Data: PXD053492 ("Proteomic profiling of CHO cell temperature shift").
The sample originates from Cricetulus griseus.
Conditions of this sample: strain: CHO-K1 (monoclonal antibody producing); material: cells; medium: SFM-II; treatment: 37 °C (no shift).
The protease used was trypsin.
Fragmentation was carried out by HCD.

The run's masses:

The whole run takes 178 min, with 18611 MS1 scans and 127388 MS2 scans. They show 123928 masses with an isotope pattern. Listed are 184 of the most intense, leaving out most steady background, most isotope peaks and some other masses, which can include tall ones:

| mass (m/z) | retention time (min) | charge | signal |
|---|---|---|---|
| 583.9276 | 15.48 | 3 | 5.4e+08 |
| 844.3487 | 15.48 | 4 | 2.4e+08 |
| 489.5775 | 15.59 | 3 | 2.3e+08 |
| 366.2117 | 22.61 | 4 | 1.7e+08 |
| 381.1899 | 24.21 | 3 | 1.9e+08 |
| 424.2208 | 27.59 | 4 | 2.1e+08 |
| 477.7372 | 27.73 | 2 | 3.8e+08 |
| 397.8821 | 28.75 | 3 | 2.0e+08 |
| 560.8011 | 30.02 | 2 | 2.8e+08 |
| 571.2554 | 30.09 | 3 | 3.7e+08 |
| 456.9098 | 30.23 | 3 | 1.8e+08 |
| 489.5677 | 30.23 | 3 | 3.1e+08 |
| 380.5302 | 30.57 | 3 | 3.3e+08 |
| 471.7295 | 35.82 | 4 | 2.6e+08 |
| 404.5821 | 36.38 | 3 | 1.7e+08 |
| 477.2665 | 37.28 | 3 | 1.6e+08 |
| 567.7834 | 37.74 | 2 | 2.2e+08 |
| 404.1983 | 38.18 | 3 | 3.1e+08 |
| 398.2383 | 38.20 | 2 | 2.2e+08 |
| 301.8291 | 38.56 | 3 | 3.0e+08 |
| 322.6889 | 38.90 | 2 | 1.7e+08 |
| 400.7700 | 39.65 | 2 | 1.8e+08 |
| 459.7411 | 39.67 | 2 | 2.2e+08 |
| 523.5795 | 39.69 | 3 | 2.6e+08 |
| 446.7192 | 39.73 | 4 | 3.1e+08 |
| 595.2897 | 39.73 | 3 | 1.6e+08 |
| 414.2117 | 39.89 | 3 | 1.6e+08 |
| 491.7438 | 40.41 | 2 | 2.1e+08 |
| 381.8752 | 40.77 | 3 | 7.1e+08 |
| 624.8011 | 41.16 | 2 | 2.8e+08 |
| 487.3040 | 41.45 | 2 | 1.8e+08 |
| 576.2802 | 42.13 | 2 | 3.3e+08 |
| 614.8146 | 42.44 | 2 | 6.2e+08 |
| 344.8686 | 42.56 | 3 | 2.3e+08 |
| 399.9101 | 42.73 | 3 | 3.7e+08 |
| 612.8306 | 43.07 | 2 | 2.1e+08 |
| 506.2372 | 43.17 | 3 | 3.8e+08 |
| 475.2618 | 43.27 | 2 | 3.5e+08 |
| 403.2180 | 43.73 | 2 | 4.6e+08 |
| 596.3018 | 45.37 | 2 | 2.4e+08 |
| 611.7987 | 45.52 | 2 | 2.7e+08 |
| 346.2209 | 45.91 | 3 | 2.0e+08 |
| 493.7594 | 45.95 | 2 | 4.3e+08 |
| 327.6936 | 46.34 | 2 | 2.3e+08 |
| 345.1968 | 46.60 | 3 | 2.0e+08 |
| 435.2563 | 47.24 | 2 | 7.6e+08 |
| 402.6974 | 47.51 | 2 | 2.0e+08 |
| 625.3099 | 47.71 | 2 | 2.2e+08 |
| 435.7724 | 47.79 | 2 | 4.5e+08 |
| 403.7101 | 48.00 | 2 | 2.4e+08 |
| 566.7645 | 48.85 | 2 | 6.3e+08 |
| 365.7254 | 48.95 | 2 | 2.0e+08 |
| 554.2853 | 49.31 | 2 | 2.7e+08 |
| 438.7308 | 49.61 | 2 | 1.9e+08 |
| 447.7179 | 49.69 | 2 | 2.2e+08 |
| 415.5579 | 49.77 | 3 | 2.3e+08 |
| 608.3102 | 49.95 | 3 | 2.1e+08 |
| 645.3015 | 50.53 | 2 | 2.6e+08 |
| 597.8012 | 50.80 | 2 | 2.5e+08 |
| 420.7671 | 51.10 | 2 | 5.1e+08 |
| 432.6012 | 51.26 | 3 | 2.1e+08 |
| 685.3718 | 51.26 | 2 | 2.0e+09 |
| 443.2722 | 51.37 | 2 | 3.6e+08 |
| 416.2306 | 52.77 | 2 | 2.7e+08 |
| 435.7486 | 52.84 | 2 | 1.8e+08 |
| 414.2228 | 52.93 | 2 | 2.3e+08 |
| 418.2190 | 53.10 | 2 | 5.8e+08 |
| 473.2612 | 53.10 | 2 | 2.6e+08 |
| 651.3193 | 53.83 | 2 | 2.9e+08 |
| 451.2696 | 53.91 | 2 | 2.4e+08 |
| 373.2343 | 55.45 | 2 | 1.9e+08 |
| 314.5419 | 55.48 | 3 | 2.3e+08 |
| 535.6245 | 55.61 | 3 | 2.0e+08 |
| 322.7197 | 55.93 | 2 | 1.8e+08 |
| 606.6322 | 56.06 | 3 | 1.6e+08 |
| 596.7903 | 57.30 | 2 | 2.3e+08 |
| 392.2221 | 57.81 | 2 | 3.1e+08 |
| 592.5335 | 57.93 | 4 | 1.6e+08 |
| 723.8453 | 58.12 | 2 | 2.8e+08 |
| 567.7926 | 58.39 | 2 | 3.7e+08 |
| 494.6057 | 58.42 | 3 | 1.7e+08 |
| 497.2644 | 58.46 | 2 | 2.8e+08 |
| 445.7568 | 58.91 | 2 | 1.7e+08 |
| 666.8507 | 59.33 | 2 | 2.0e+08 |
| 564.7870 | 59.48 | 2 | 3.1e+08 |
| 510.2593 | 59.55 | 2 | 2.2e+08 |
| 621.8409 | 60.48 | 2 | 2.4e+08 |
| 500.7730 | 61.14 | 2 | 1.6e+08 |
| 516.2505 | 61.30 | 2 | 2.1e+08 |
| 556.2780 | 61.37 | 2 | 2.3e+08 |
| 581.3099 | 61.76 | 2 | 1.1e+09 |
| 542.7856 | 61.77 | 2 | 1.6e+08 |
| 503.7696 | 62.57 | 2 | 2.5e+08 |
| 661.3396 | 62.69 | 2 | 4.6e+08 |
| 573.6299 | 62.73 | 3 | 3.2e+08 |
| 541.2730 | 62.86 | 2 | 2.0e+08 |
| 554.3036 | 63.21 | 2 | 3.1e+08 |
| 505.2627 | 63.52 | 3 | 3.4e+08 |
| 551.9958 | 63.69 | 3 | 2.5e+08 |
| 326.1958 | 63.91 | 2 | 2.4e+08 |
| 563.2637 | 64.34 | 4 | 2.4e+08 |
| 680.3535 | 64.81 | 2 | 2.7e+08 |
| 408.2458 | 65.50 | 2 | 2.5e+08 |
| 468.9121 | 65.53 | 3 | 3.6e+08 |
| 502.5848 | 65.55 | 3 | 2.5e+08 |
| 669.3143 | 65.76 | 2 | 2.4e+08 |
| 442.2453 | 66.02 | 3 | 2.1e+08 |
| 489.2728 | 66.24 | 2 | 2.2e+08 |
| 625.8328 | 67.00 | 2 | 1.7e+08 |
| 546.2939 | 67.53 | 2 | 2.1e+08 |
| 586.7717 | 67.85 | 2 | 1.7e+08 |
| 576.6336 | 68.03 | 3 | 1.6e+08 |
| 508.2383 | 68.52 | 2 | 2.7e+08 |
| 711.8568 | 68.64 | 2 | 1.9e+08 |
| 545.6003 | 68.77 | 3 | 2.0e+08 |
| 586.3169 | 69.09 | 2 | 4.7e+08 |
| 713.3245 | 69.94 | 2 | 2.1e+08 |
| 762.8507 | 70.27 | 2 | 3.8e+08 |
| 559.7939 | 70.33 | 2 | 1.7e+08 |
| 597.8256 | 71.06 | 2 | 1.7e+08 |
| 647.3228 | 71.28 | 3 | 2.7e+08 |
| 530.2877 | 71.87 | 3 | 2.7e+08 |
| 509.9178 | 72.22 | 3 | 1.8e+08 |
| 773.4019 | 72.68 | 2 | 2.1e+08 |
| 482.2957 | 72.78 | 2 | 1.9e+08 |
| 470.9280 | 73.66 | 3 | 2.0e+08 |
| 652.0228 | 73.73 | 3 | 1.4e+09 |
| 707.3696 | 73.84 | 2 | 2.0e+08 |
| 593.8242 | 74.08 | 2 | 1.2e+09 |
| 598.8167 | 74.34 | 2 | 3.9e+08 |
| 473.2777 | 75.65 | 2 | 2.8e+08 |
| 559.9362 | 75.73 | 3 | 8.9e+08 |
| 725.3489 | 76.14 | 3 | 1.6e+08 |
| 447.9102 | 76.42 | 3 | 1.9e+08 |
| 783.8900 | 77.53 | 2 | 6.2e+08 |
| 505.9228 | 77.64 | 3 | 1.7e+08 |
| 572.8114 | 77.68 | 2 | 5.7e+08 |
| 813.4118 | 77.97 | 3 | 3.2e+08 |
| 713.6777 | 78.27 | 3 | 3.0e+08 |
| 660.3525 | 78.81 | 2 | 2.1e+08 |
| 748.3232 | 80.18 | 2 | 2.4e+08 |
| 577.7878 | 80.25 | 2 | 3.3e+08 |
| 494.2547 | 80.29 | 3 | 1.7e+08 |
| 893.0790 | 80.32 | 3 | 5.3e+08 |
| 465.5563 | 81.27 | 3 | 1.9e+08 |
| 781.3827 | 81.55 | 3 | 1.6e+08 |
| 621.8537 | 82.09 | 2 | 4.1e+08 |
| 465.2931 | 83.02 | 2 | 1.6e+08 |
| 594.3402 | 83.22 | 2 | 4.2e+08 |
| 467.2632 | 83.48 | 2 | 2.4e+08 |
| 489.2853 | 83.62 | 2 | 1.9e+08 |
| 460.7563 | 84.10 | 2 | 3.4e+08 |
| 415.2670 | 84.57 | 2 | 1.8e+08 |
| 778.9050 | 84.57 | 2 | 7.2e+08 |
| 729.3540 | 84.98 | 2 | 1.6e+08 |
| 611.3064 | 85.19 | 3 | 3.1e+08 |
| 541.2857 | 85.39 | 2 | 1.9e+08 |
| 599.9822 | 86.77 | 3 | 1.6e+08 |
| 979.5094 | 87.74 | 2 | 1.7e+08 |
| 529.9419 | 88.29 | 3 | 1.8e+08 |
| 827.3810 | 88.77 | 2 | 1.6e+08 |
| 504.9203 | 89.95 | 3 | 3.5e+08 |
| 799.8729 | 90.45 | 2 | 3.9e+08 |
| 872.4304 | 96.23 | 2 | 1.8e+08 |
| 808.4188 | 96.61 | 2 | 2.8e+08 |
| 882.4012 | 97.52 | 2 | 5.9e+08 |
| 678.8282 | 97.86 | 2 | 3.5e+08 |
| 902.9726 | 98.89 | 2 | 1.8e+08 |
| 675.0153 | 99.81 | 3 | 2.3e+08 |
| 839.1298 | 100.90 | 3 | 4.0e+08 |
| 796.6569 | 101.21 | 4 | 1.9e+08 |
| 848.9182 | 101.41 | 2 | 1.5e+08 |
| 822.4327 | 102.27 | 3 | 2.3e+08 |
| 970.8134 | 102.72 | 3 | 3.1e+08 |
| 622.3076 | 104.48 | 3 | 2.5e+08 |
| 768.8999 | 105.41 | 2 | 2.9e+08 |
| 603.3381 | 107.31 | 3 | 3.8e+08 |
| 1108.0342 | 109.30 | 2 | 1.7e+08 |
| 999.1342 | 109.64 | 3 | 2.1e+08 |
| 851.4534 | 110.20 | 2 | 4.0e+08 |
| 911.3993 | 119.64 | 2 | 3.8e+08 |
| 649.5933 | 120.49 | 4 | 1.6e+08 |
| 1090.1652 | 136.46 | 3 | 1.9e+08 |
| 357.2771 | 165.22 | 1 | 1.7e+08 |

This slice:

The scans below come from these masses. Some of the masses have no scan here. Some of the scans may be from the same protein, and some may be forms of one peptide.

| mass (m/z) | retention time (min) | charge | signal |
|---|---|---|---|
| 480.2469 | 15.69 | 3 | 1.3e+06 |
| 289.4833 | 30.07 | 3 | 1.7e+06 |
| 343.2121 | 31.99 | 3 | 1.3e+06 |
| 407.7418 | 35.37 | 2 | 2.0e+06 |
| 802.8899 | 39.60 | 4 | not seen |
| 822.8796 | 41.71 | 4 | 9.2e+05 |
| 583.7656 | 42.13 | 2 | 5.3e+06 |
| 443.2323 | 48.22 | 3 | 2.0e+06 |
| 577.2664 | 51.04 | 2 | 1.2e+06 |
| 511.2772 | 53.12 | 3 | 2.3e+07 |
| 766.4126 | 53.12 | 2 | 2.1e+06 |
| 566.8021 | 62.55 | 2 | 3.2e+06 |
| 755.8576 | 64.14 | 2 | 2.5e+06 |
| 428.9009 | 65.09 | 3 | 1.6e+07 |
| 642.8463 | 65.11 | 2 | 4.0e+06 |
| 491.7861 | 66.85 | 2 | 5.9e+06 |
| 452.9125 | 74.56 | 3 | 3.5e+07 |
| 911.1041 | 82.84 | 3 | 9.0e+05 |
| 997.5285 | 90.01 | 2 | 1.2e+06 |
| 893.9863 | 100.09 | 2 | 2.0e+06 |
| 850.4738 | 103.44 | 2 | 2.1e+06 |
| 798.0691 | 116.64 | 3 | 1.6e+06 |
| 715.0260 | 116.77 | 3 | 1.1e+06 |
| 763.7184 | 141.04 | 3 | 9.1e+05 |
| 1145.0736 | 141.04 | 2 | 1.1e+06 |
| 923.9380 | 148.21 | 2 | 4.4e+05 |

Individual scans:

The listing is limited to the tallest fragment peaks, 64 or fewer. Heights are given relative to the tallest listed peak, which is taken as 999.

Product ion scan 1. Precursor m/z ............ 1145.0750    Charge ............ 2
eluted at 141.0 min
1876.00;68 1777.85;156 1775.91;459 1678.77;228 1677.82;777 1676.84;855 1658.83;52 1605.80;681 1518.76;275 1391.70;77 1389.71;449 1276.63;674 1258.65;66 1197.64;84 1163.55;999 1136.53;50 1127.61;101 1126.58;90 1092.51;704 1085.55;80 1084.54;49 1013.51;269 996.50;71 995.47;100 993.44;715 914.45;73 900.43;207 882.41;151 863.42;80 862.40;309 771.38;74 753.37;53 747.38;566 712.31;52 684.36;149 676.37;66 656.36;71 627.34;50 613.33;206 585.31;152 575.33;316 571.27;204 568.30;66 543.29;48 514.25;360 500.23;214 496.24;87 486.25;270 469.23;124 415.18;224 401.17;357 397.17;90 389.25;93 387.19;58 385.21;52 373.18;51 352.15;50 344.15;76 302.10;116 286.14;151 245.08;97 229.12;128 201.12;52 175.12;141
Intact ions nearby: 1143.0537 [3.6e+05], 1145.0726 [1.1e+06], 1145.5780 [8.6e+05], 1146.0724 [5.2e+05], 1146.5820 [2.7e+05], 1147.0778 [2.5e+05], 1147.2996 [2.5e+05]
Shortlist:
  IGDEVVASELLAVMDGDWTLR (high)
Protein: Prostaglandin F2 receptor negative regulator (Ptgfrn, A0A9J7J584)
Peak identities: 175.12 -> y1, 201.12 -> internal EV-CO, 229.12 -> internal EV, 245.08 -> internal DE, 286.14 -> b3, 302.10 -> internal GDE, 344.15 -> internal DEV, 389.25 -> y3, 397.17 -> b4-H2O, 401.17 -> internal GDEV, 415.18 -> b4, 486.25 -> a5, 496.24 -> b5-H2O, 514.25 -> b5, 575.33 -> y4, 656.36 -> a7, 684.36 -> b7, 747.38 -> y6, 753.37 -> b8-H2O, 771.38 -> b8, 862.40 -> y7, 882.41 -> b9-H2O, 900.43 -> b9, 993.44 -> y8, 1013.51 -> b10, 1092.51 -> y9, 1163.55 -> y10, 1197.64 -> b12, 1276.63 -> y11, 1389.71 -> y12, 1518.76 -> y13, 1605.80 -> y14, 1658.83 -> y15-H2O, 1676.84 -> y15, 1775.91 -> y16

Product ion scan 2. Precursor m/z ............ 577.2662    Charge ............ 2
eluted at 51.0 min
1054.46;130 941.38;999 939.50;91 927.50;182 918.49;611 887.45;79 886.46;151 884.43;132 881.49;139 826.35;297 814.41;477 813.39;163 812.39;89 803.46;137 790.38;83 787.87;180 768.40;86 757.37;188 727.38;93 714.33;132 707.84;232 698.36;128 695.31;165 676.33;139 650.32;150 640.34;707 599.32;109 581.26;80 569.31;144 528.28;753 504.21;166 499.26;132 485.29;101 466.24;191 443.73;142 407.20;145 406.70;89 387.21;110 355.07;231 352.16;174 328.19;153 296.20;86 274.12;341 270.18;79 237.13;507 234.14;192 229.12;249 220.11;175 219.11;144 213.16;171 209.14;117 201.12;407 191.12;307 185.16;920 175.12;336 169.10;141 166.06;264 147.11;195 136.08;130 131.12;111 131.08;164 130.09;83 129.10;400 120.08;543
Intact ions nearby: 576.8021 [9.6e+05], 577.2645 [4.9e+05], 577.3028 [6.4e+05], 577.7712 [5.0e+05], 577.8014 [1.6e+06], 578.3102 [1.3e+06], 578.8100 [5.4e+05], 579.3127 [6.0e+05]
Shortlist:
  VIDMNDYQR (high)
Protein: UDP-glucose 6-dehydrogenase (LOC100770435, A0A8C2MC28)
Peak identities: 136.08 -> immonium Y, 175.12 -> y1, 185.16 -> a2, 213.16 -> b2, 328.19 -> b3, 466.24 -> y3, 581.26 -> y4, 695.31 -> y5, 826.35 -> y6, 941.38 -> y7, 1054.46 -> y8

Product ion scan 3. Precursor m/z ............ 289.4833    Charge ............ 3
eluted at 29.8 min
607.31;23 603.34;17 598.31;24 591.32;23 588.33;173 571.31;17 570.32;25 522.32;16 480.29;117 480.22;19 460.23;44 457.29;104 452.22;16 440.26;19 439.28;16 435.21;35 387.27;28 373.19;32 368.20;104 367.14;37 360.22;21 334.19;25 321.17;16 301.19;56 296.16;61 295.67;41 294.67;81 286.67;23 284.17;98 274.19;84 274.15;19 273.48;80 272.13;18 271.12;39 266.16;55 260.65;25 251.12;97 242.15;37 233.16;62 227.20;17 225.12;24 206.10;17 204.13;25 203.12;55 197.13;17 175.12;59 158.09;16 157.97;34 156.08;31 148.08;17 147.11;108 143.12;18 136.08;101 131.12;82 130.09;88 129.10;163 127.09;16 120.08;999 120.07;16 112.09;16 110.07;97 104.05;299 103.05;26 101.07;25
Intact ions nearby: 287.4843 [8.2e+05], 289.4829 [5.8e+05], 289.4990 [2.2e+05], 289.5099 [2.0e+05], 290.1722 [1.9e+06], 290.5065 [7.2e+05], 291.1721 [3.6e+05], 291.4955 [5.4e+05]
Shortlist:
  MFMRPGK (high)
Protein: Cytochrome c1, heme protein, mitochondrial (LOC100766032, A0A8C2M4Y2)
Peak identities: 104.05 -> immonium M, 112.09 -> immonium R-NH3, 120.08 -> immonium F, 129.10 -> y1-H2O, 130.09 -> y1-NH3, 147.11 -> y1, 204.13 -> y2, 251.12 -> a2, 294.67 -> y5^2+, 301.19 -> y3, 368.20 -> y6^2+, 439.28 -> y4-H2O, 440.26 -> y4-NH3, 457.29 -> y4, 571.31 -> y5-NH3, 588.33 -> y5

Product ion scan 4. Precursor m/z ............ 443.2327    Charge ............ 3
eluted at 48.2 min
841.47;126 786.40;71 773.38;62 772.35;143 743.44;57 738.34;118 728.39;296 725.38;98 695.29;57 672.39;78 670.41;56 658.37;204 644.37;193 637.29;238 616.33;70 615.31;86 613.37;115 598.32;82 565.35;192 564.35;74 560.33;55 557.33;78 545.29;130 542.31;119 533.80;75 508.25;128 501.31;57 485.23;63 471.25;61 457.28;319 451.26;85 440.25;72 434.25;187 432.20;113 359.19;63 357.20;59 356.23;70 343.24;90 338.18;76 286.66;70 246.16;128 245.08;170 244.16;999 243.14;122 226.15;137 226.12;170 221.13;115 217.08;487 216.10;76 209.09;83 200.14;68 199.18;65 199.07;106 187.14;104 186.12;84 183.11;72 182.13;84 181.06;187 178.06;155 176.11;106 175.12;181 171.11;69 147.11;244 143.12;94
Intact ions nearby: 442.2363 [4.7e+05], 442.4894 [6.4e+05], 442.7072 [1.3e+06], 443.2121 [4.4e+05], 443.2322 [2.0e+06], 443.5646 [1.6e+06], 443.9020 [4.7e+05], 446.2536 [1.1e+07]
Shortlist:
  DENKIDGVNVPK (high)
Protein: Eukaryotic translation initiation factor 4B (Eif4b, G3IH96)
Peak identities: 147.11 -> y1, 217.08 -> a2, 226.15 -> y2-H2O, 244.16 -> y2, 245.08 -> b2, 343.24 -> y3, 356.23 -> internal NKI, 440.25 -> y4-NH3, 457.28 -> y4, 471.25 -> internal NKID, 533.80 -> y10-NH3^2+, 542.31 -> y10^2+, 598.32 -> y11-NH3^2+, 613.37 -> y6, 728.39 -> y7, 772.35 -> b7, 841.47 -> y8

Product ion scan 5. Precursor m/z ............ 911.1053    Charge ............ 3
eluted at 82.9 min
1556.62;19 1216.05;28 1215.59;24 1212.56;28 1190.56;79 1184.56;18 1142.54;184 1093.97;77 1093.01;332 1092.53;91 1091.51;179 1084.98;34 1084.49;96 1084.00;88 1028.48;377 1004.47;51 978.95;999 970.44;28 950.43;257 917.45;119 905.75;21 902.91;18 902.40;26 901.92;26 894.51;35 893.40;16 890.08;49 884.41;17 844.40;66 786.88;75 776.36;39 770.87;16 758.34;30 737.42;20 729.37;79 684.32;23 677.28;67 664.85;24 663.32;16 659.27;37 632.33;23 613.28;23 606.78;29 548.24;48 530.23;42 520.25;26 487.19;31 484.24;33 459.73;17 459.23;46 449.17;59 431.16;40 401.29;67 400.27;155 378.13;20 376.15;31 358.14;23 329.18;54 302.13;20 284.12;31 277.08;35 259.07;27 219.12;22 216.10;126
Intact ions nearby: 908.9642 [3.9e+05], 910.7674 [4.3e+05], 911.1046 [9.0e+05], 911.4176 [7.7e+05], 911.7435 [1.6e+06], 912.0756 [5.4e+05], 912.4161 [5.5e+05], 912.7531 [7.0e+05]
Shortlist:
  SQLPTLEQDGGTQNAVSSPGMSQELR at M+1 (low)
Protein: Transcriptional coactivator YAP1 (Yap1, A0A9J7FXZ8), if the peptide is right
Peak identities: 216.10 -> b2, 329.18 -> b3, 459.23 -> y8^2+, 632.33 -> y5, 917.45 -> y8, 1004.47 -> y9, 1091.51 -> y10

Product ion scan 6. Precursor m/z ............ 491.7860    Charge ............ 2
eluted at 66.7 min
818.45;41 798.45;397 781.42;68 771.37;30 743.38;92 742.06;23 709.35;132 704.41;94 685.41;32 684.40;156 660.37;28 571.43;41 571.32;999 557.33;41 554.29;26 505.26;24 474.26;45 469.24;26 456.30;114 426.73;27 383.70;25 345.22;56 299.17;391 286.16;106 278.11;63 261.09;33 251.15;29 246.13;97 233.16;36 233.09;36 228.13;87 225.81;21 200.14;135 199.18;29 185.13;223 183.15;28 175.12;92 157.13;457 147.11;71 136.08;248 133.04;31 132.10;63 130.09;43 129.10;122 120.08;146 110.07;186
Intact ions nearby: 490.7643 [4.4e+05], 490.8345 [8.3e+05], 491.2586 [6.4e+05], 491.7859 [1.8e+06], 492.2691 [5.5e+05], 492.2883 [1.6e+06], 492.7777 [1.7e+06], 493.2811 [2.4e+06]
Shortlist:
  ALNLPEVAR (high)
Protein: UDP-glucose 6-dehydrogenase (LOC100770435, A0A8C2MC28)
Peak identities: 157.13 -> a2, 175.12 -> y1, 185.13 -> b2, 200.14 -> internal LN-CO, 228.13 -> internal LN, 286.16 -> y5^2+, 299.17 -> b3, 345.22 -> y3, 474.26 -> y4, 554.29 -> y5-NH3, 571.32 -> y5, 684.40 -> y6, 781.42 -> y7-NH3, 798.45 -> y7

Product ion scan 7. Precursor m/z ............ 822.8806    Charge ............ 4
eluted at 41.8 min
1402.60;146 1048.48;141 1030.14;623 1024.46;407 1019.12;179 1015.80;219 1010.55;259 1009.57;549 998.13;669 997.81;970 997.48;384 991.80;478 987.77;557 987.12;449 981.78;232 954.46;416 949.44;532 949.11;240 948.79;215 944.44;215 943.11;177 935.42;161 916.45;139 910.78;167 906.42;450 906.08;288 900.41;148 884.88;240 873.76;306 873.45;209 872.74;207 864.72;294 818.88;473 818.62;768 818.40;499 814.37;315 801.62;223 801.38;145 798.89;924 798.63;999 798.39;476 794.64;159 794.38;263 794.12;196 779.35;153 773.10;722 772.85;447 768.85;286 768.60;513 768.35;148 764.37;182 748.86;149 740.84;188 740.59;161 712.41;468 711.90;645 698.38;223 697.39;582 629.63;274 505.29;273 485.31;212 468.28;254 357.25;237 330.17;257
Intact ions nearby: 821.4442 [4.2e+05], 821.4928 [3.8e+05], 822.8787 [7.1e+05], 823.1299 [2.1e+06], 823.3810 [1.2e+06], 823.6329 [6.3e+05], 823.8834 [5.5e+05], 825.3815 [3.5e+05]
Shortlist:
  SLENETLNKEEDC(cam)HS(ph)PTSKPSKPDQPLK (low)
  SLENET(ph)LNKEEDC(cam)HSPTSKPSKPDQPLK (very low)
  S(ph)LENETLNKEEDC(cam)HSPTSKPSKPDQPLK (very low)
The site of the modification is ambiguous.
Protein: Eukaryotic translation initiation factor 4B (Eif4b, G3IH96)
Peak identities for the leading candidate: 330.17 -> b3, 357.25 -> y3, 468.28 -> y4-NH3, 485.31 -> y4, 505.29 -> y9^2+, 629.63 -> y16^3+, 697.39 -> y6, 711.90 -> y13^2+, 740.59 -> y25^4+, 740.84 -> y25^4+ isotope, 798.39 -> precursor-H3PO4^4+, 798.63 -> precursor-H3PO4^4+ isotope, 798.89 -> precursor-H3PO4^4+ 2nd isotope, 818.62 -> precursor-NH3^4+, 818.88 -> precursor-NH3^4+ isotope, 864.72 -> b22^3+, 884.88 -> b15-H3PO4^2+, 935.42 -> b24^3+, 949.11 -> y24^3+, 987.12 -> y25^3+, 1009.57 -> y9, 1030.14 -> y26^3+, 1402.60 -> b24^2+

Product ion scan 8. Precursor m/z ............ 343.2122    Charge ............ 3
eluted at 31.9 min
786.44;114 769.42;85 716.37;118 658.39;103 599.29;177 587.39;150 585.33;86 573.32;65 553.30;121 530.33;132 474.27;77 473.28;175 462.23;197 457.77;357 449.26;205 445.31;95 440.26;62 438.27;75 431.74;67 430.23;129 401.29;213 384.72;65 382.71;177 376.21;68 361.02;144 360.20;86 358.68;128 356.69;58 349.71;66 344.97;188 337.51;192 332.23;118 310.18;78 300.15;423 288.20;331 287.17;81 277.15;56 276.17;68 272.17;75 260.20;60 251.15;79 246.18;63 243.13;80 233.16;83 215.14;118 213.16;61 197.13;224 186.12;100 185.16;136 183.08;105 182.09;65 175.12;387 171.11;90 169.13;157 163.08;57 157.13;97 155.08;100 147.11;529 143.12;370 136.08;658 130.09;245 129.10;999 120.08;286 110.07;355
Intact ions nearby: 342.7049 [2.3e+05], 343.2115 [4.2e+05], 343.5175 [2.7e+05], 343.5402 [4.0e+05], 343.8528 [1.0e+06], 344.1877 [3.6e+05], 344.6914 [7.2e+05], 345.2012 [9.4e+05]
Shortlist:
  LKQQELLR (high)
Protein: Transcriptional coactivator YAP1 (Yap1, A0A9J7FXZ8)
Peak identities: 175.12 -> y1, 288.20 -> y2, 384.72 -> y6-H2O^2+, 401.29 -> y3, 449.26 -> y7-NH3^2+, 457.77 -> y7^2+, 530.33 -> y4, 658.39 -> y5, 769.42 -> y6-NH3, 786.44 -> y6

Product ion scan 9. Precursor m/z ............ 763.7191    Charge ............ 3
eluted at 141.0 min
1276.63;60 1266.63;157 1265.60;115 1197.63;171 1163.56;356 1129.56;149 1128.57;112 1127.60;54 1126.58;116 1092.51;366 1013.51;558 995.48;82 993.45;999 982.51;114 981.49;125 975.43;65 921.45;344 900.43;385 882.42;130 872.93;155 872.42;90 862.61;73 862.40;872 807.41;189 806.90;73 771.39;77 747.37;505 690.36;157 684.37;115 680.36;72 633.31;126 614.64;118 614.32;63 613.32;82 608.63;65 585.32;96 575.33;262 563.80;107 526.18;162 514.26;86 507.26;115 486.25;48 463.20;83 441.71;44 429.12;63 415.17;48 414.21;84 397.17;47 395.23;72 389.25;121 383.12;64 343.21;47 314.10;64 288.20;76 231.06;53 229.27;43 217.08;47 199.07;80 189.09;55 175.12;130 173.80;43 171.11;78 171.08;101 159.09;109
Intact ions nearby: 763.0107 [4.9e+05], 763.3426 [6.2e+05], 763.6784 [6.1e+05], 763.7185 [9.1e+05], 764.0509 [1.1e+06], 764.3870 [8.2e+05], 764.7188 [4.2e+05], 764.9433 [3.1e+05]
The same neutral mass as scan 1, at another charge and at about the same time. The peaks in common include scan 1's y3, y4, y6, y7, y8, y9, y10 and y11.
Shortlist:
  IGDEVVASELLAVMDGDWTLR (high)
Protein: Prostaglandin F2 receptor negative regulator (Ptgfrn, A0A9J7J584)
Peak identities: 159.09 -> immonium W, 171.11 -> b2, 175.12 -> y1, 189.09 -> internal SE-CO, 199.07 -> internal SE-H2O, 217.08 -> internal SE, 288.20 -> y2, 389.25 -> y3, 397.17 -> b4-H2O, 575.33 -> y4, 585.32 -> a6, 613.32 -> b6, 690.36 -> y5, 747.37 -> y6, 771.39 -> b8, 862.40 -> y7, 882.42 -> b9-H2O, 900.43 -> b9, 975.43 -> y8-H2O, 993.45 -> y8, 1013.51 -> b10, 1092.51 -> y9, 1163.56 -> y10, 1197.63 -> b12, 1276.63 -> y11

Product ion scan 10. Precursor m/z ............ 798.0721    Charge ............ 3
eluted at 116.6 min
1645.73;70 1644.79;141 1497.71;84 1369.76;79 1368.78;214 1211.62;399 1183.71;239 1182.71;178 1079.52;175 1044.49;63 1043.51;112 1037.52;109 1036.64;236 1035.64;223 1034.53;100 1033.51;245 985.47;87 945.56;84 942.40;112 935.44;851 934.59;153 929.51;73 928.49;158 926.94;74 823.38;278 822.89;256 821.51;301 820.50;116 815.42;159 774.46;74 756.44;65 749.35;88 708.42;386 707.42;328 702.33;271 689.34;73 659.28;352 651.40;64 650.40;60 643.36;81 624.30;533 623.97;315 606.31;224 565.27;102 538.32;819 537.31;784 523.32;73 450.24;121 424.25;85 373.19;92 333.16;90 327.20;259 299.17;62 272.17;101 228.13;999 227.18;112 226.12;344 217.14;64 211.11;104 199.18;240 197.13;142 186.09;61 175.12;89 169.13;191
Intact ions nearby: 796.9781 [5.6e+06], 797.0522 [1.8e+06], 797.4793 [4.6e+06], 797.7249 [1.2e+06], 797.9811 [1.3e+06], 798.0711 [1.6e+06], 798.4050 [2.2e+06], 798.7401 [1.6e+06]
Shortlist:
  INVPVPQFGGGDPADIIHDFQR (high)
Protein: Integral membrane protein 2 (Itm2c, A0A8C2LGW9)
Peak identities: 175.12 -> y1, 211.11 -> b2-NH3, 228.13 -> b2, 327.20 -> b3, 333.16 -> internal QFG, 373.19 -> internal PQF, 424.25 -> b4, 450.24 -> y3, 523.32 -> b5, 565.27 -> y4, 606.31 -> y10^2+, 689.34 -> y19^3+, 702.33 -> y5, 749.35 -> y14^2+, 815.42 -> y6, 822.89 -> y15^2+, 926.94 -> y17-NH3^2+, 928.49 -> y7, 935.44 -> y17^2+, 1033.51 -> y19^2+, 1211.62 -> y10, 1497.71 -> y14, 1644.79 -> y15
Probably co-isolated: LLGQFTLIGIPPAPR, 2+, precursor 796.98. Ions: 227.18 -> b2, 272.17 -> y2, 537.31 -> y5, 650.40 -> y6, 707.42 -> y7, 820.50 -> y8

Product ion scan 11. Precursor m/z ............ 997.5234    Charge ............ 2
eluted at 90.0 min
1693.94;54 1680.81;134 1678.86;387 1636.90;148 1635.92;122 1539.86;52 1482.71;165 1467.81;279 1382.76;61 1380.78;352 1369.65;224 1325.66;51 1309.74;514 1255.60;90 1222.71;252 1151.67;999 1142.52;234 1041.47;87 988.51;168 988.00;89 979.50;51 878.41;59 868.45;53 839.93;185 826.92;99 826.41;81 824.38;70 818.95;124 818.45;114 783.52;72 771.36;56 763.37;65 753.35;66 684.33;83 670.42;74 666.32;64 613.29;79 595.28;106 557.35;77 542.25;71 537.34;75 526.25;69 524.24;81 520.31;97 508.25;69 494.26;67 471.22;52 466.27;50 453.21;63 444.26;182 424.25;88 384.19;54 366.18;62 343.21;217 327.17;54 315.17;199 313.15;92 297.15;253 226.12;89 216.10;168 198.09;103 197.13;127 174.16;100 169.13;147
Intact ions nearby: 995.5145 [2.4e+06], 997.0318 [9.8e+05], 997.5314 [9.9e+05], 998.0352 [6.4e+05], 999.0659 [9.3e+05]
Shortlist:
  AAASGPASASAPAAEILLTPAR at M+1 (low)
Protein: Integral membrane protein 2 (Itm2c, A0A8C2LGW9), if the peptide is right
Peak identities: 198.09 -> internal ASG-H2O, 216.10 -> internal ASG, 226.12 -> internal GPA, 313.15 -> internal ASGP, 327.17 -> internal PASA, 343.21 -> y3, 444.26 -> y4, 508.25 -> b7-H2O, 526.25 -> b7, 557.35 -> y5, 595.28 -> b8-H2O, 613.29 -> b8, 666.32 -> b9-H2O, 670.42 -> y6, 684.33 -> b9, 753.35 -> b10-H2O, 771.36 -> b10, 783.52 -> y7, 818.45 -> y17^2+, 818.95 -> y17^2+ isotope, 824.38 -> b11-H2O, 1151.67 -> y11, 1222.71 -> y12, 1309.74 -> y13, 1380.78 -> y14, 1467.81 -> y15

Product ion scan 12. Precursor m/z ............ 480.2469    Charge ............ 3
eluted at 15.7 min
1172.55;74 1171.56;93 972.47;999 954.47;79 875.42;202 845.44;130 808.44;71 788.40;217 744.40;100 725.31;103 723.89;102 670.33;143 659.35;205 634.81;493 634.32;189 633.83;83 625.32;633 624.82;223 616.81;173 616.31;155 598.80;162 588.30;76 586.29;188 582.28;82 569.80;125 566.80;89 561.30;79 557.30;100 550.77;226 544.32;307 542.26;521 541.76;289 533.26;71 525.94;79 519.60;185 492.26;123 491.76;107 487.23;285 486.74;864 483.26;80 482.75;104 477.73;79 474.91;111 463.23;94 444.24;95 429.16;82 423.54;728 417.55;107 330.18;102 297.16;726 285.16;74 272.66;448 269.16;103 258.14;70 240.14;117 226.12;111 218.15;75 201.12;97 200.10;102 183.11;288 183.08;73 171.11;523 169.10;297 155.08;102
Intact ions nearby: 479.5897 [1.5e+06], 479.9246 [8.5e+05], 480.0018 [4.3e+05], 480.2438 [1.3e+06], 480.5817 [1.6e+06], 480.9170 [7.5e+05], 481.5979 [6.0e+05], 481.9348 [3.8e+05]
Shortlist:
  VAPAQPSEDGPSRK (high)
Protein: Eukaryotic translation initiation factor 4B (Eif4b, G3IH96)
Peak identities: 155.08 -> internal GP, 169.10 -> internal AP, 171.11 -> b2, 200.10 -> internal AQ, 226.12 -> internal QP, 240.14 -> internal APA, 272.66 -> y5^2+, 297.16 -> internal PAQ, 330.18 -> y6^2+, 423.54 -> y12^3+, 429.16 -> internal PSED, 477.73 -> y9-H2O^2+, 486.74 -> y9^2+, 541.76 -> y10-H2O^2+, 542.26 -> y10-NH3^2+, 544.32 -> y5, 550.77 -> y10^2+, 586.29 -> y11^2+, 634.32 -> b7-NH3, 634.81 -> y12^2+, 659.35 -> y6, 670.33 -> y13^2+, 788.40 -> y7, 875.42 -> y8, 954.47 -> y9-H2O, 972.47 -> y9, 1171.56 -> y11

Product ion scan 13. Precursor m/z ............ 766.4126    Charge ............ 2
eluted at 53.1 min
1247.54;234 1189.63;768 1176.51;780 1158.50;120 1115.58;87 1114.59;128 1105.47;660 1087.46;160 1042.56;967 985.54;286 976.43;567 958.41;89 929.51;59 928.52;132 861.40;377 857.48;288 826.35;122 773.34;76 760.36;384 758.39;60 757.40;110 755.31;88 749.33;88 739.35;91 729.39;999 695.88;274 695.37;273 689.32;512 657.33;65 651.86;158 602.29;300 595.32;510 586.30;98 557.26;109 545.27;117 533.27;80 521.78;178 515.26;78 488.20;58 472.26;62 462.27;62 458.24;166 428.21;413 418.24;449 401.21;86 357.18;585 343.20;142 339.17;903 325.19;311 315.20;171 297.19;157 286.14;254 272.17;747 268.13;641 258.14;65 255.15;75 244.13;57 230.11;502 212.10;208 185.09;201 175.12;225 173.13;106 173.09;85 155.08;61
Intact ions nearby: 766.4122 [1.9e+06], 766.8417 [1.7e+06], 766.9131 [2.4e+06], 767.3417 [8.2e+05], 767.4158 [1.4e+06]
Shortlist:
  AASIFGGAKPVDTAAR (high)
Protein: Eukaryotic translation initiation factor 4B (Eif4b, G3IH96)
Peak identities: 155.08 -> internal TA-H2O, 173.09 -> internal TA, 175.12 -> y1, 212.10 -> b3-H2O, 230.11 -> b3, 244.13 -> internal TAA, 297.19 -> internal AKP, 315.20 -> a4, 325.19 -> b4-H2O, 343.20 -> b4, 401.21 -> y4-NH3, 418.24 -> y4, 472.26 -> b5-H2O, 515.26 -> y5-H2O, 521.78 -> y11^2+, 533.27 -> y5, 586.30 -> b7-H2O, 595.32 -> y12^2+, 651.86 -> y13^2+, 657.33 -> b8-H2O, 695.37 -> y14^2+, 695.88 -> y14^2+ isotope, 729.39 -> y7, 757.40 -> precursor-H2O^2+, 857.48 -> y8, 928.52 -> y9, 985.54 -> y10, 1042.56 -> y11, 1114.59 -> b12, 1189.63 -> y12

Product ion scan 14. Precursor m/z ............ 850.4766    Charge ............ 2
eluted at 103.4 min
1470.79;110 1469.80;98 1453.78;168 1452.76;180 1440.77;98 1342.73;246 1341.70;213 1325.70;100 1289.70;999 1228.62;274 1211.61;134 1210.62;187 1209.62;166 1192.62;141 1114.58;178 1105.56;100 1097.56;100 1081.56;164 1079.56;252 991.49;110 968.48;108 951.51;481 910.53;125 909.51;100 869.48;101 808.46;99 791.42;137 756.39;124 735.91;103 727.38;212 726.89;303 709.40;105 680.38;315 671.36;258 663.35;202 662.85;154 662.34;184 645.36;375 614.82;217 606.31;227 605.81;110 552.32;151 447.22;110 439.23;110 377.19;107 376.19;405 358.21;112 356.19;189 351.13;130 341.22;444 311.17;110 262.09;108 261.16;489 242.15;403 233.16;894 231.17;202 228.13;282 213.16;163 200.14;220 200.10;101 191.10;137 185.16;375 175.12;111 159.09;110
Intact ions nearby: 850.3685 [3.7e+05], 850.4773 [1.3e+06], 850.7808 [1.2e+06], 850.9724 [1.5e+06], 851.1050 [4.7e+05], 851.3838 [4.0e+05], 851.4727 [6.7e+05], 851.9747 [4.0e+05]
Shortlist:
  IFDANTKPNLNLQVL (fairly high)
Protein: UDP-glucose 6-dehydrogenase (LOC100770435, A0A8C2MC28)
Peak identities: 213.16 -> y2-H2O, 231.17 -> y2, 233.16 -> a2, 261.16 -> b2, 341.22 -> y3-H2O, 356.19 -> internal NLQ, 376.19 -> b3, 439.23 -> internal PNLN, 447.22 -> b4, 552.32 -> internal PNLNL, 605.81 -> b11-H2O^2+, 606.31 -> b11-NH3^2+, 614.82 -> b11^2+, 662.85 -> b12-NH3^2+, 671.36 -> b12^2+, 726.89 -> b13-NH3^2+, 910.53 -> y8, 1097.56 -> b10-NH3, 1114.58 -> b10, 1210.62 -> b11-H2O, 1211.61 -> b11-NH3, 1228.62 -> b11, 1341.70 -> b12, 1452.76 -> b13-NH3, 1469.80 -> b13, 1470.79 -> b13 isotope

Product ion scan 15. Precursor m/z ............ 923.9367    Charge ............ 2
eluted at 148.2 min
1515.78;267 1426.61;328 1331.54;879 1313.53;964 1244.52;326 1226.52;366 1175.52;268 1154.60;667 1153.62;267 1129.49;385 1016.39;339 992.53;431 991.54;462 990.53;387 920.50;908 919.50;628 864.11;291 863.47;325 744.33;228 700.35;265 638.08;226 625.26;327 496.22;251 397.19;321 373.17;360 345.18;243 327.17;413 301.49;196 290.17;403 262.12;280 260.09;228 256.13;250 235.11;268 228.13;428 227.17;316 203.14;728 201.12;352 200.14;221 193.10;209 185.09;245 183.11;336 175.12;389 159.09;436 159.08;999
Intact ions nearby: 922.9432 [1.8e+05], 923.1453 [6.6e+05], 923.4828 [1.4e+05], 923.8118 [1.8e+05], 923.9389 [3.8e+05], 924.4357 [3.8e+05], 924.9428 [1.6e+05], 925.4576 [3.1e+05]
Shortlist:
  GFGYAEFEDLDSLLSAL (high)
Protein: Eukaryotic translation initiation factor 4B (Eif4b, G3IH96)
Peak identities: 203.14 -> y2, 262.12 -> b3, 290.17 -> y3, 496.22 -> b5, 625.26 -> b6, 1016.39 -> b9, 1129.49 -> b10, 1226.52 -> b11-H2O, 1244.52 -> b11, 1313.53 -> b12-H2O, 1331.54 -> b12, 1426.61 -> b13-H2O

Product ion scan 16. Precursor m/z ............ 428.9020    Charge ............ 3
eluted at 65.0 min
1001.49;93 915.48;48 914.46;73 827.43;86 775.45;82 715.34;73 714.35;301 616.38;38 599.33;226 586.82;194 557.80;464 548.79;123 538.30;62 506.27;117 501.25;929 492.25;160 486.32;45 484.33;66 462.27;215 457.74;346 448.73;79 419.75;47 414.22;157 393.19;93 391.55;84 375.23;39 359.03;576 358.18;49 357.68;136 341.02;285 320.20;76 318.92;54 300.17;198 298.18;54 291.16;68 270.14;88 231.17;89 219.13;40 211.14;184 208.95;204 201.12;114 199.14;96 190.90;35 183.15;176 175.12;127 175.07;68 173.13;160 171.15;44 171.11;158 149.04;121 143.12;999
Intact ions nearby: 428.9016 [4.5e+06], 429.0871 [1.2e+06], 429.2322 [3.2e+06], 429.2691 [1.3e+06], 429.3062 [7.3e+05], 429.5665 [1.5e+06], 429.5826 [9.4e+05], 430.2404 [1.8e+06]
Shortlist:
  GLLSSLDHSSIR (high)
Protein: Cytochrome c1, heme protein, mitochondrial (LOC100766032, A0A8C2M4Y2)
Peak identities: 143.12 -> a2, 171.11 -> b2, 173.13 -> internal LS-CO, 175.07 -> internal SS, 175.12 -> y1, 201.12 -> internal LS, 291.16 -> y5-H2O^2+, 300.17 -> y5^2+, 357.68 -> y6^2+, 375.23 -> y3, 414.22 -> y7^2+, 448.73 -> y8-H2O^2+, 457.74 -> y8^2+, 462.27 -> y4, 492.25 -> y9-H2O^2+, 501.25 -> y9^2+, 548.79 -> y10-H2O^2+, 557.80 -> y10^2+, 599.33 -> y5, 714.35 -> y6, 914.46 -> y8, 1001.49 -> y9

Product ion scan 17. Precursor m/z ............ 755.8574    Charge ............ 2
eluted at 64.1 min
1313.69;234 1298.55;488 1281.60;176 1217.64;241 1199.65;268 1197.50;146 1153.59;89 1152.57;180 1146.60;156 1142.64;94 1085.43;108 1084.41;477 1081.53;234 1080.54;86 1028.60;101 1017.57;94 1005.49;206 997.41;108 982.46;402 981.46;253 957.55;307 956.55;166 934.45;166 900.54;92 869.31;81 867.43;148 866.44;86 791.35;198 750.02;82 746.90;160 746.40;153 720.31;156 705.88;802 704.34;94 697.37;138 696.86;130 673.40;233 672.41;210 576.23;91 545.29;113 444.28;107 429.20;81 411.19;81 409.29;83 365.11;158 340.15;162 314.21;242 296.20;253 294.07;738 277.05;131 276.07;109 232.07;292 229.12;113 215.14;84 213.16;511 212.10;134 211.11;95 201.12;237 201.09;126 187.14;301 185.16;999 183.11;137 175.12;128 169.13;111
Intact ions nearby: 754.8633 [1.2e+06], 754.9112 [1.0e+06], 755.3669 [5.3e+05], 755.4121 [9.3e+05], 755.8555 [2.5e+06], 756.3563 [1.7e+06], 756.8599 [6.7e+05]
Shortlist:
  LVTISKDPYEAC(cam)D (high)
Protein: UDP-glucose 6-dehydrogenase (LOC100770435, A0A8C2MC28)
Peak identities: 185.16 -> a2, 213.16 -> b2, 276.07 -> y2-H2O, 294.07 -> y2, 296.20 -> b3-H2O, 314.21 -> b3, 365.11 -> y3, 1017.57 -> b9, 1084.41 -> y9, 1146.60 -> b10, 1197.50 -> y10, 1217.64 -> b11, 1298.55 -> y11

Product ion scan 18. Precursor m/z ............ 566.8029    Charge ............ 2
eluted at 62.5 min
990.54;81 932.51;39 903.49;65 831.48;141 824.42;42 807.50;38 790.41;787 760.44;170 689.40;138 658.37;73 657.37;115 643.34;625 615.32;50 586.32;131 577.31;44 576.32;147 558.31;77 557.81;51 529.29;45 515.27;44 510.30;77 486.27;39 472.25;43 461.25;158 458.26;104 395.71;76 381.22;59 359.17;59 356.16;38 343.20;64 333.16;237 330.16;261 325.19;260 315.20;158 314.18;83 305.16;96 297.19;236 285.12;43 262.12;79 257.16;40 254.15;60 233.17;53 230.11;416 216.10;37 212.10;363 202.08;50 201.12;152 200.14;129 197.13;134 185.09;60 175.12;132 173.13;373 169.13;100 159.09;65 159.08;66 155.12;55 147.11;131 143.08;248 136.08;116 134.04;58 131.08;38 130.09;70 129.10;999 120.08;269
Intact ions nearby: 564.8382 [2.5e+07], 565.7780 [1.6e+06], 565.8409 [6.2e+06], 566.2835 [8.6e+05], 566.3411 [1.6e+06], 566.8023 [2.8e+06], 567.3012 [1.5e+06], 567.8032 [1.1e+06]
Against scan 13, this peptide measures about 399.22 Da lighter. Recurring here: scan 13's b3 and b4. Shifted by that mass: that scan's y5 to 134.04 (y1 here), y7 to 330.16 (y3 here), y8 to 458.26 (y4 here), y9 to 529.29 (y5 here), y10 to 586.32 (y6 here).
Shortlist:
  AASIFGGAKPVD (high)
Protein: Eukaryotic translation initiation factor 4B (Eif4b, G3IH96)
Peak identities: 120.08 -> immonium F, 131.08 -> internal AS-CO, 134.04 -> y1, 143.08 -> b2, 159.08 -> internal AS, 169.13 -> internal PV-CO, 173.13 -> internal SI-CO, 197.13 -> internal PV, 200.14 -> internal AK, 201.12 -> internal SI, 212.10 -> b3-H2O, 230.11 -> b3, 257.16 -> internal GAK, 262.12 -> internal FGG, 297.19 -> internal AKP, 314.18 -> internal GGAK, 315.20 -> a4, 325.19 -> b4-H2O, 330.16 -> y3, 333.16 -> internal FGGA, 343.20 -> b4, 395.71 -> y8^2+, 458.26 -> y4, 472.25 -> b5-H2O, 529.29 -> y5, 586.32 -> y6, 643.34 -> y7, 790.41 -> y8, 903.49 -> y9

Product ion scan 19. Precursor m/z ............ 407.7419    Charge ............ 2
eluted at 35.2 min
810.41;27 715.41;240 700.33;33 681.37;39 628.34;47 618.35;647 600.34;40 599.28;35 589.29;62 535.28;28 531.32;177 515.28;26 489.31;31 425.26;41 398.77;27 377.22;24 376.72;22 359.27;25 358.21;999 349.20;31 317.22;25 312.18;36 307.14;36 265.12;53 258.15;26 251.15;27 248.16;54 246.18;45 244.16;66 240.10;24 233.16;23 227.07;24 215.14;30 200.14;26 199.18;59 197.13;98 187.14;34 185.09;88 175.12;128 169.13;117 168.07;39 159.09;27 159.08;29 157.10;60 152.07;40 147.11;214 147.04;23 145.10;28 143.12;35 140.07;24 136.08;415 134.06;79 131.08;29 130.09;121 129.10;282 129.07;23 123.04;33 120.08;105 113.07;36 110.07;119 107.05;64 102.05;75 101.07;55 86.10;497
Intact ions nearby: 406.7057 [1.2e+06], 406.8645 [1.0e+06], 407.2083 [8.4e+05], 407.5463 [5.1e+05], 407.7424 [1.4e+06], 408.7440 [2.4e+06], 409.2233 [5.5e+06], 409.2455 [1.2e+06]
Shortlist:
  VPSGSLVR (high)
Protein: Prostaglandin F2 receptor negative regulator (Ptgfrn, A0A9J7J584)
Peak identities: 86.10 -> immonium L/I, 157.10 -> internal PS-CO, 169.13 -> a2, 175.12 -> y1, 185.09 -> internal PS, 197.13 -> b2, 258.15 -> internal GSL, 349.20 -> y7-H2O^2+, 358.21 -> y7^2+, 531.32 -> y5, 600.34 -> y6-H2O, 618.35 -> y6, 715.41 -> y7

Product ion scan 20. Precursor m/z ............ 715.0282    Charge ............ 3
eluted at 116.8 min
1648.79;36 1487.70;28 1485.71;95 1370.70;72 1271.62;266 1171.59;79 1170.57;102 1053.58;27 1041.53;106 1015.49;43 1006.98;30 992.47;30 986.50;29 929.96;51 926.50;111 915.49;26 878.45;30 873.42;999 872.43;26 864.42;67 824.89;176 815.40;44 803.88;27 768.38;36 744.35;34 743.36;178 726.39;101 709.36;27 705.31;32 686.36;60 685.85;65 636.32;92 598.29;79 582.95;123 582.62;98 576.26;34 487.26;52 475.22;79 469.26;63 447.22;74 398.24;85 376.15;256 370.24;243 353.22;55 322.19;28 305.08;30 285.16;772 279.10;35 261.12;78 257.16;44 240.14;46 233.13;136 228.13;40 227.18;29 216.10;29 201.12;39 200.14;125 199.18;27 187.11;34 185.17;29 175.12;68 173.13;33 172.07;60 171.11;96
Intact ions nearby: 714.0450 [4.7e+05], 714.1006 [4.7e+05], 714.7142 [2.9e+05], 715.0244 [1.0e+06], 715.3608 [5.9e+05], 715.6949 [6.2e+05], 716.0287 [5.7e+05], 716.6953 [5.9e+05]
Shortlist:
  LGNLPYDVTEDSIKEFFR (high)
Protein: Eukaryotic translation initiation factor 4B (Eif4b, G3IH96)
Peak identities: 171.11 -> b2, 172.07 -> internal GN, 173.13 -> internal VT-CO, 175.12 -> y1, 200.14 -> internal NL-CO, 201.12 -> internal VT, 228.13 -> internal NL, 233.13 -> internal PY-CO, 257.16 -> a3, 261.12 -> internal PY, 279.10 -> internal YD, 285.16 -> b3, 322.19 -> y2, 370.24 -> a4, 376.15 -> internal PYD, 398.24 -> b4, 469.26 -> y3, 475.22 -> internal PYDV, 576.26 -> internal PYDVT, 598.29 -> y4, 636.32 -> y10^2+, 685.85 -> y11^2+, 709.36 -> precursor-NH3^3+, 726.39 -> y5, 743.36 -> y12^2+, 824.89 -> y13^2+, 864.42 -> y14-H2O^2+, 872.43 -> b8, 873.42 -> y14^2+, 926.50 -> y7, 929.96 -> y15^2+, 1006.98 -> y17-NH3^2+, 1015.49 -> y17^2+, 1041.53 -> y8, 1170.57 -> y9, 1271.62 -> y10, 1370.70 -> y11, 1485.71 -> y12, 1648.79 -> y13

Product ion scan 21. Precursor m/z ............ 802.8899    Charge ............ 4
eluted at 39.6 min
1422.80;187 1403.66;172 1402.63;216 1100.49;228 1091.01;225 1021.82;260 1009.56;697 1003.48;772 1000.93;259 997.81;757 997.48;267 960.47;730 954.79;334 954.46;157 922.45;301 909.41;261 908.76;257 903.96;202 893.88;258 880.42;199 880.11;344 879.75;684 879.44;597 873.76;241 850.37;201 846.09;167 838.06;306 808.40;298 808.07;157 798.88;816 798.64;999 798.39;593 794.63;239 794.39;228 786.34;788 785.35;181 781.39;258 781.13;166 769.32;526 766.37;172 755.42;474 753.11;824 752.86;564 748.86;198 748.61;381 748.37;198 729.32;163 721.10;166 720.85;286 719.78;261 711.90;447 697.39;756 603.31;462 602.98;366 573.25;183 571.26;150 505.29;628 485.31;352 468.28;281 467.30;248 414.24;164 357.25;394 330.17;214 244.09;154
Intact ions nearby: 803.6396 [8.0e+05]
Shortlist:
  SLENETLNKEEDC(cam)HSPTSKPSKPDQPLK (fairly high)
Protein: Eukaryotic translation initiation factor 4B (Eif4b, G3IH96)
Peak identities: 244.09 -> internal EN, 330.17 -> b3, 357.25 -> y3, 414.24 -> internal PTSK, 467.30 -> y4-H2O, 468.28 -> y4-NH3, 485.31 -> y4, 505.29 -> y9^2+, 573.25 -> b5, 602.98 -> y16^3+, 603.31 -> y16^3+ isotope, 697.39 -> y6, 711.90 -> y13^2+, 752.86 -> y26^4+, 753.11 -> y26^4+ isotope, 755.42 -> y14^2+, 781.13 -> y27^4+, 798.39 -> precursor-H2O^4+, 798.64 -> precursor-NH3^4+, 798.88 -> precursor-NH3^4+ isotope, 808.07 -> y21^3+, 808.40 -> y21^3+ isotope, 838.06 -> b22^3+, 850.37 -> b14^2+, 879.44 -> y23^3+, 893.88 -> b15^2+, 903.96 -> y16^2+, 908.76 -> b24^3+, 922.45 -> y24^3+, 960.47 -> y25^3+, 1003.48 -> y26^3+, 1009.56 -> y9, 1100.49 -> b19^2+, 1402.63 -> b12, 1422.80 -> y13

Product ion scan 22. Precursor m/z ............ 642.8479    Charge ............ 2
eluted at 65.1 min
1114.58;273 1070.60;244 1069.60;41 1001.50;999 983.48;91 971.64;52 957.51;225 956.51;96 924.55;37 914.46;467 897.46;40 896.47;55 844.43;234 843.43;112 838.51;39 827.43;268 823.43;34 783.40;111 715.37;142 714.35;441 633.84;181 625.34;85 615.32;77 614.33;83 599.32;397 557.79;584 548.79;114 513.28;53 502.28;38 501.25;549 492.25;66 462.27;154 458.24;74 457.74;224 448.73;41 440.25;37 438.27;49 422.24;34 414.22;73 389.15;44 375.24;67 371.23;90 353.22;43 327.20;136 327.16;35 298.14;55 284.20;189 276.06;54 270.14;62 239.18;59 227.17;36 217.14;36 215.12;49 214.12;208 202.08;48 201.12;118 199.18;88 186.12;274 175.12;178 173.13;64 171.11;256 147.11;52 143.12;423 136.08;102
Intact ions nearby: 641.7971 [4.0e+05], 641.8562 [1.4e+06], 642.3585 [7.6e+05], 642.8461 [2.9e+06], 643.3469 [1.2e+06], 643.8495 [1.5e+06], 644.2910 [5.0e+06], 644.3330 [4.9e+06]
The same neutral mass as scan 16, at another charge and at about the same time. The peaks in common include scan 16's y5, y6, y7^2+, y8, y8^2+, y9, y9^2+ and y10^2+.
Shortlist:
  GLLSSLDHSSIR (high)
Protein: Cytochrome c1, heme protein, mitochondrial (LOC100766032, A0A8C2M4Y2)
Peak identities: 143.12 -> a2, 171.11 -> b2, 173.13 -> internal LS-CO, 175.12 -> y1, 199.18 -> internal LL-CO, 201.12 -> internal LS, 227.17 -> internal LL, 284.20 -> b3, 353.22 -> b4-H2O, 371.23 -> b4, 375.24 -> y3, 414.22 -> y7^2+, 440.25 -> b5-H2O, 448.73 -> y8-H2O^2+, 457.74 -> y8^2+, 462.27 -> y4, 492.25 -> y9-H2O^2+, 501.25 -> y9^2+, 548.79 -> y10-H2O^2+, 557.79 -> y10^2+, 599.32 -> y5, 614.33 -> y11^2+, 633.84 -> precursor-H2O^2+, 714.35 -> y6, 823.43 -> b8, 827.43 -> y7, 914.46 -> y8, 983.48 -> y9-H2O, 1001.50 -> y9, 1114.58 -> y10
Probably co-isolated: NVLIEVNPQTR, 2+, precursor 641.86. Ions: 214.12 -> b2, 327.20 -> b3, 615.32 -> y5, 843.43 -> y7, 956.51 -> y8, 1069.60 -> y9

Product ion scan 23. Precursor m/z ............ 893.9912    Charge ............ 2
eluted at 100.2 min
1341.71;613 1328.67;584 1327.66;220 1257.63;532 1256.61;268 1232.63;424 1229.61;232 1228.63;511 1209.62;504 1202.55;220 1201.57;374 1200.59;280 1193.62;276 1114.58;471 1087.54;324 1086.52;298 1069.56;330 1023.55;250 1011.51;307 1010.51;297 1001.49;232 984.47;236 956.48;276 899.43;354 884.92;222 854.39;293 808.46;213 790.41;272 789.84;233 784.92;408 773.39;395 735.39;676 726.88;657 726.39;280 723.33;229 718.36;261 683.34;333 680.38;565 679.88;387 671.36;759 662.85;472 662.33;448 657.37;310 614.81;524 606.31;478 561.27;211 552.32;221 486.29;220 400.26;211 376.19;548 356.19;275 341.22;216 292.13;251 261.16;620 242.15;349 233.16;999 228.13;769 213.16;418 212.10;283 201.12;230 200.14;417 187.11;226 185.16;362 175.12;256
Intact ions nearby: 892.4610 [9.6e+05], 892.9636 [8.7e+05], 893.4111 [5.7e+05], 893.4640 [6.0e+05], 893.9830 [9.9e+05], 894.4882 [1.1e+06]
Compared with scan 14, this peptide measures about 87.03 Da heavier. The peaks in common include scan 14's b2, b3, b10, b11, b11^2+, b12 and b12^2+.
Shortlist:
  IFDANTKPNLNLQVLS (high)
Protein: UDP-glucose 6-dehydrogenase (LOC100770435, A0A8C2MC28)
Peak identities: 185.16 -> internal VL-CO, 200.14 -> internal NL-CO, 201.12 -> y2-H2O, 212.10 -> internal PN, 213.16 -> internal VL, 228.13 -> internal NL, 233.16 -> a2, 242.15 -> internal LQ, 261.16 -> b2, 356.19 -> internal NLQ, 376.19 -> b3, 552.32 -> internal PNLNL, 561.27 -> b5, 606.31 -> b11-NH3^2+, 614.81 -> b11^2+, 662.33 -> b6, 662.85 -> b12-NH3^2+, 671.36 -> b12^2+, 726.39 -> b13-H2O^2+, 726.88 -> b13-NH3^2+, 735.39 -> b13^2+, 773.39 -> b7-NH3, 784.92 -> b14^2+, 790.41 -> b7, 984.47 -> b9-NH3, 1001.49 -> b9, 1114.58 -> b10, 1228.63 -> b11, 1341.71 -> b12

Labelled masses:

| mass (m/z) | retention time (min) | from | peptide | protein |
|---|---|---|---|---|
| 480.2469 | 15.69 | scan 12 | VAPAQPSEDGPSRK | Eif4b |
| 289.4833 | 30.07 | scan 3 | MFMRPGK | Cytochrome c1, heme protein, mitochondrial (A0A8C2M4Y2) |
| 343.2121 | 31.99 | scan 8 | LKQQELLR | Yap1 |
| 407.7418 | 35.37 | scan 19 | VPSGSLVR | Ptgfrn |
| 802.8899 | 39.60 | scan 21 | SLENETLNKEEDC(cam)HSPTSKPSKPDQPLK | Eif4b |
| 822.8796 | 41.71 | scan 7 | SLENETLNKEEDC(cam)HS(ph)PTSKPSKPDQPLK (site uncertain) | Eif4b |
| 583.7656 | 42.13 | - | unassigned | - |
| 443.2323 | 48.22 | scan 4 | DENKIDGVNVPK | Eif4b |
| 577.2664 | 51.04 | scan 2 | VIDMNDYQR | UDP-glucose 6-dehydrogenase (A0A8C2MC28) |
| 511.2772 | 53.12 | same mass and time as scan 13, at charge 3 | AASIFGGAKPVDTAAR | Eif4b |
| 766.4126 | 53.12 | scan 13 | AASIFGGAKPVDTAAR | Eif4b |
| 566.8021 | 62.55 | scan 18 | AASIFGGAKPVD | Eif4b |
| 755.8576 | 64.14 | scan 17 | LVTISKDPYEAC(cam)D | UDP-glucose 6-dehydrogenase (A0A8C2MC28) |
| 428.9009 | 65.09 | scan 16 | GLLSSLDHSSIR | Cytochrome c1, heme protein, mitochondrial (A0A8C2M4Y2) |
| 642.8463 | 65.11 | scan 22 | GLLSSLDHSSIR | Cytochrome c1, heme protein, mitochondrial (A0A8C2M4Y2) |
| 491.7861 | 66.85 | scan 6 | ALNLPEVAR | UDP-glucose 6-dehydrogenase (A0A8C2MC28) |
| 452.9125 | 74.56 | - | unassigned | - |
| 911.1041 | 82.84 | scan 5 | SQLPTLEQDGGTQNAVSSPGMSQELR at M+1 (uncertain) | Yap1, if the peptide is right |
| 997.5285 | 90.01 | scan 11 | AAASGPASASAPAAEILLTPAR at M+1 (only a guess) | Itm2c, if the peptide is right |
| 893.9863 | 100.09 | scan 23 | IFDANTKPNLNLQVLS | UDP-glucose 6-dehydrogenase (A0A8C2MC28) |
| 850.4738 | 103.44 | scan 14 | IFDANTKPNLNLQVL | UDP-glucose 6-dehydrogenase (A0A8C2MC28) |
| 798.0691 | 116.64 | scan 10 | INVPVPQFGGGDPADIIHDFQR | Itm2c |
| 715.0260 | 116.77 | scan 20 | LGNLPYDVTEDSIKEFFR | Eif4b |
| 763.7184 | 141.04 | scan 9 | IGDEVVASELLAVMDGDWTLR | Ptgfrn |
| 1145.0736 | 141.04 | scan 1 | IGDEVVASELLAVMDGDWTLR | Ptgfrn |
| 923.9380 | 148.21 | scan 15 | GFGYAEFEDLDSLLSAL | Eif4b |

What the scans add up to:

- Scans 1, 9 and 19: 2 peptides of Prostaglandin F2 receptor negative regulator (Ptgfrn, A0A9J7J584). These scans cover residues 181-188 and 610-630 of its 1035 residues.
- Scans 2, 6, 14, 17 and 23: 5 peptides of UDP-glucose 6-dehydrogenase (LOC100770435, A0A8C2MC28). These scans cover residues 143-158, 290-298, 303-311 and 394-406 of its 493 residues.
- Scans 3, 16 and 22: 2 peptides of Cytochrome c1, heme protein, mitochondrial (LOC100766032, A0A8C2M4Y2). These scans cover residues 100-111 and 164-170 of its 325 residues.
- Scans 4, 7, 12, 13, 15, 18, 20 and 21: 7 peptides of Eukaryotic translation initiation factor 4B (Eif4b, G3IH96). These scans cover residues 100-117, 138-154, 357-372, 450-477 and 517-542 of its 616 residues.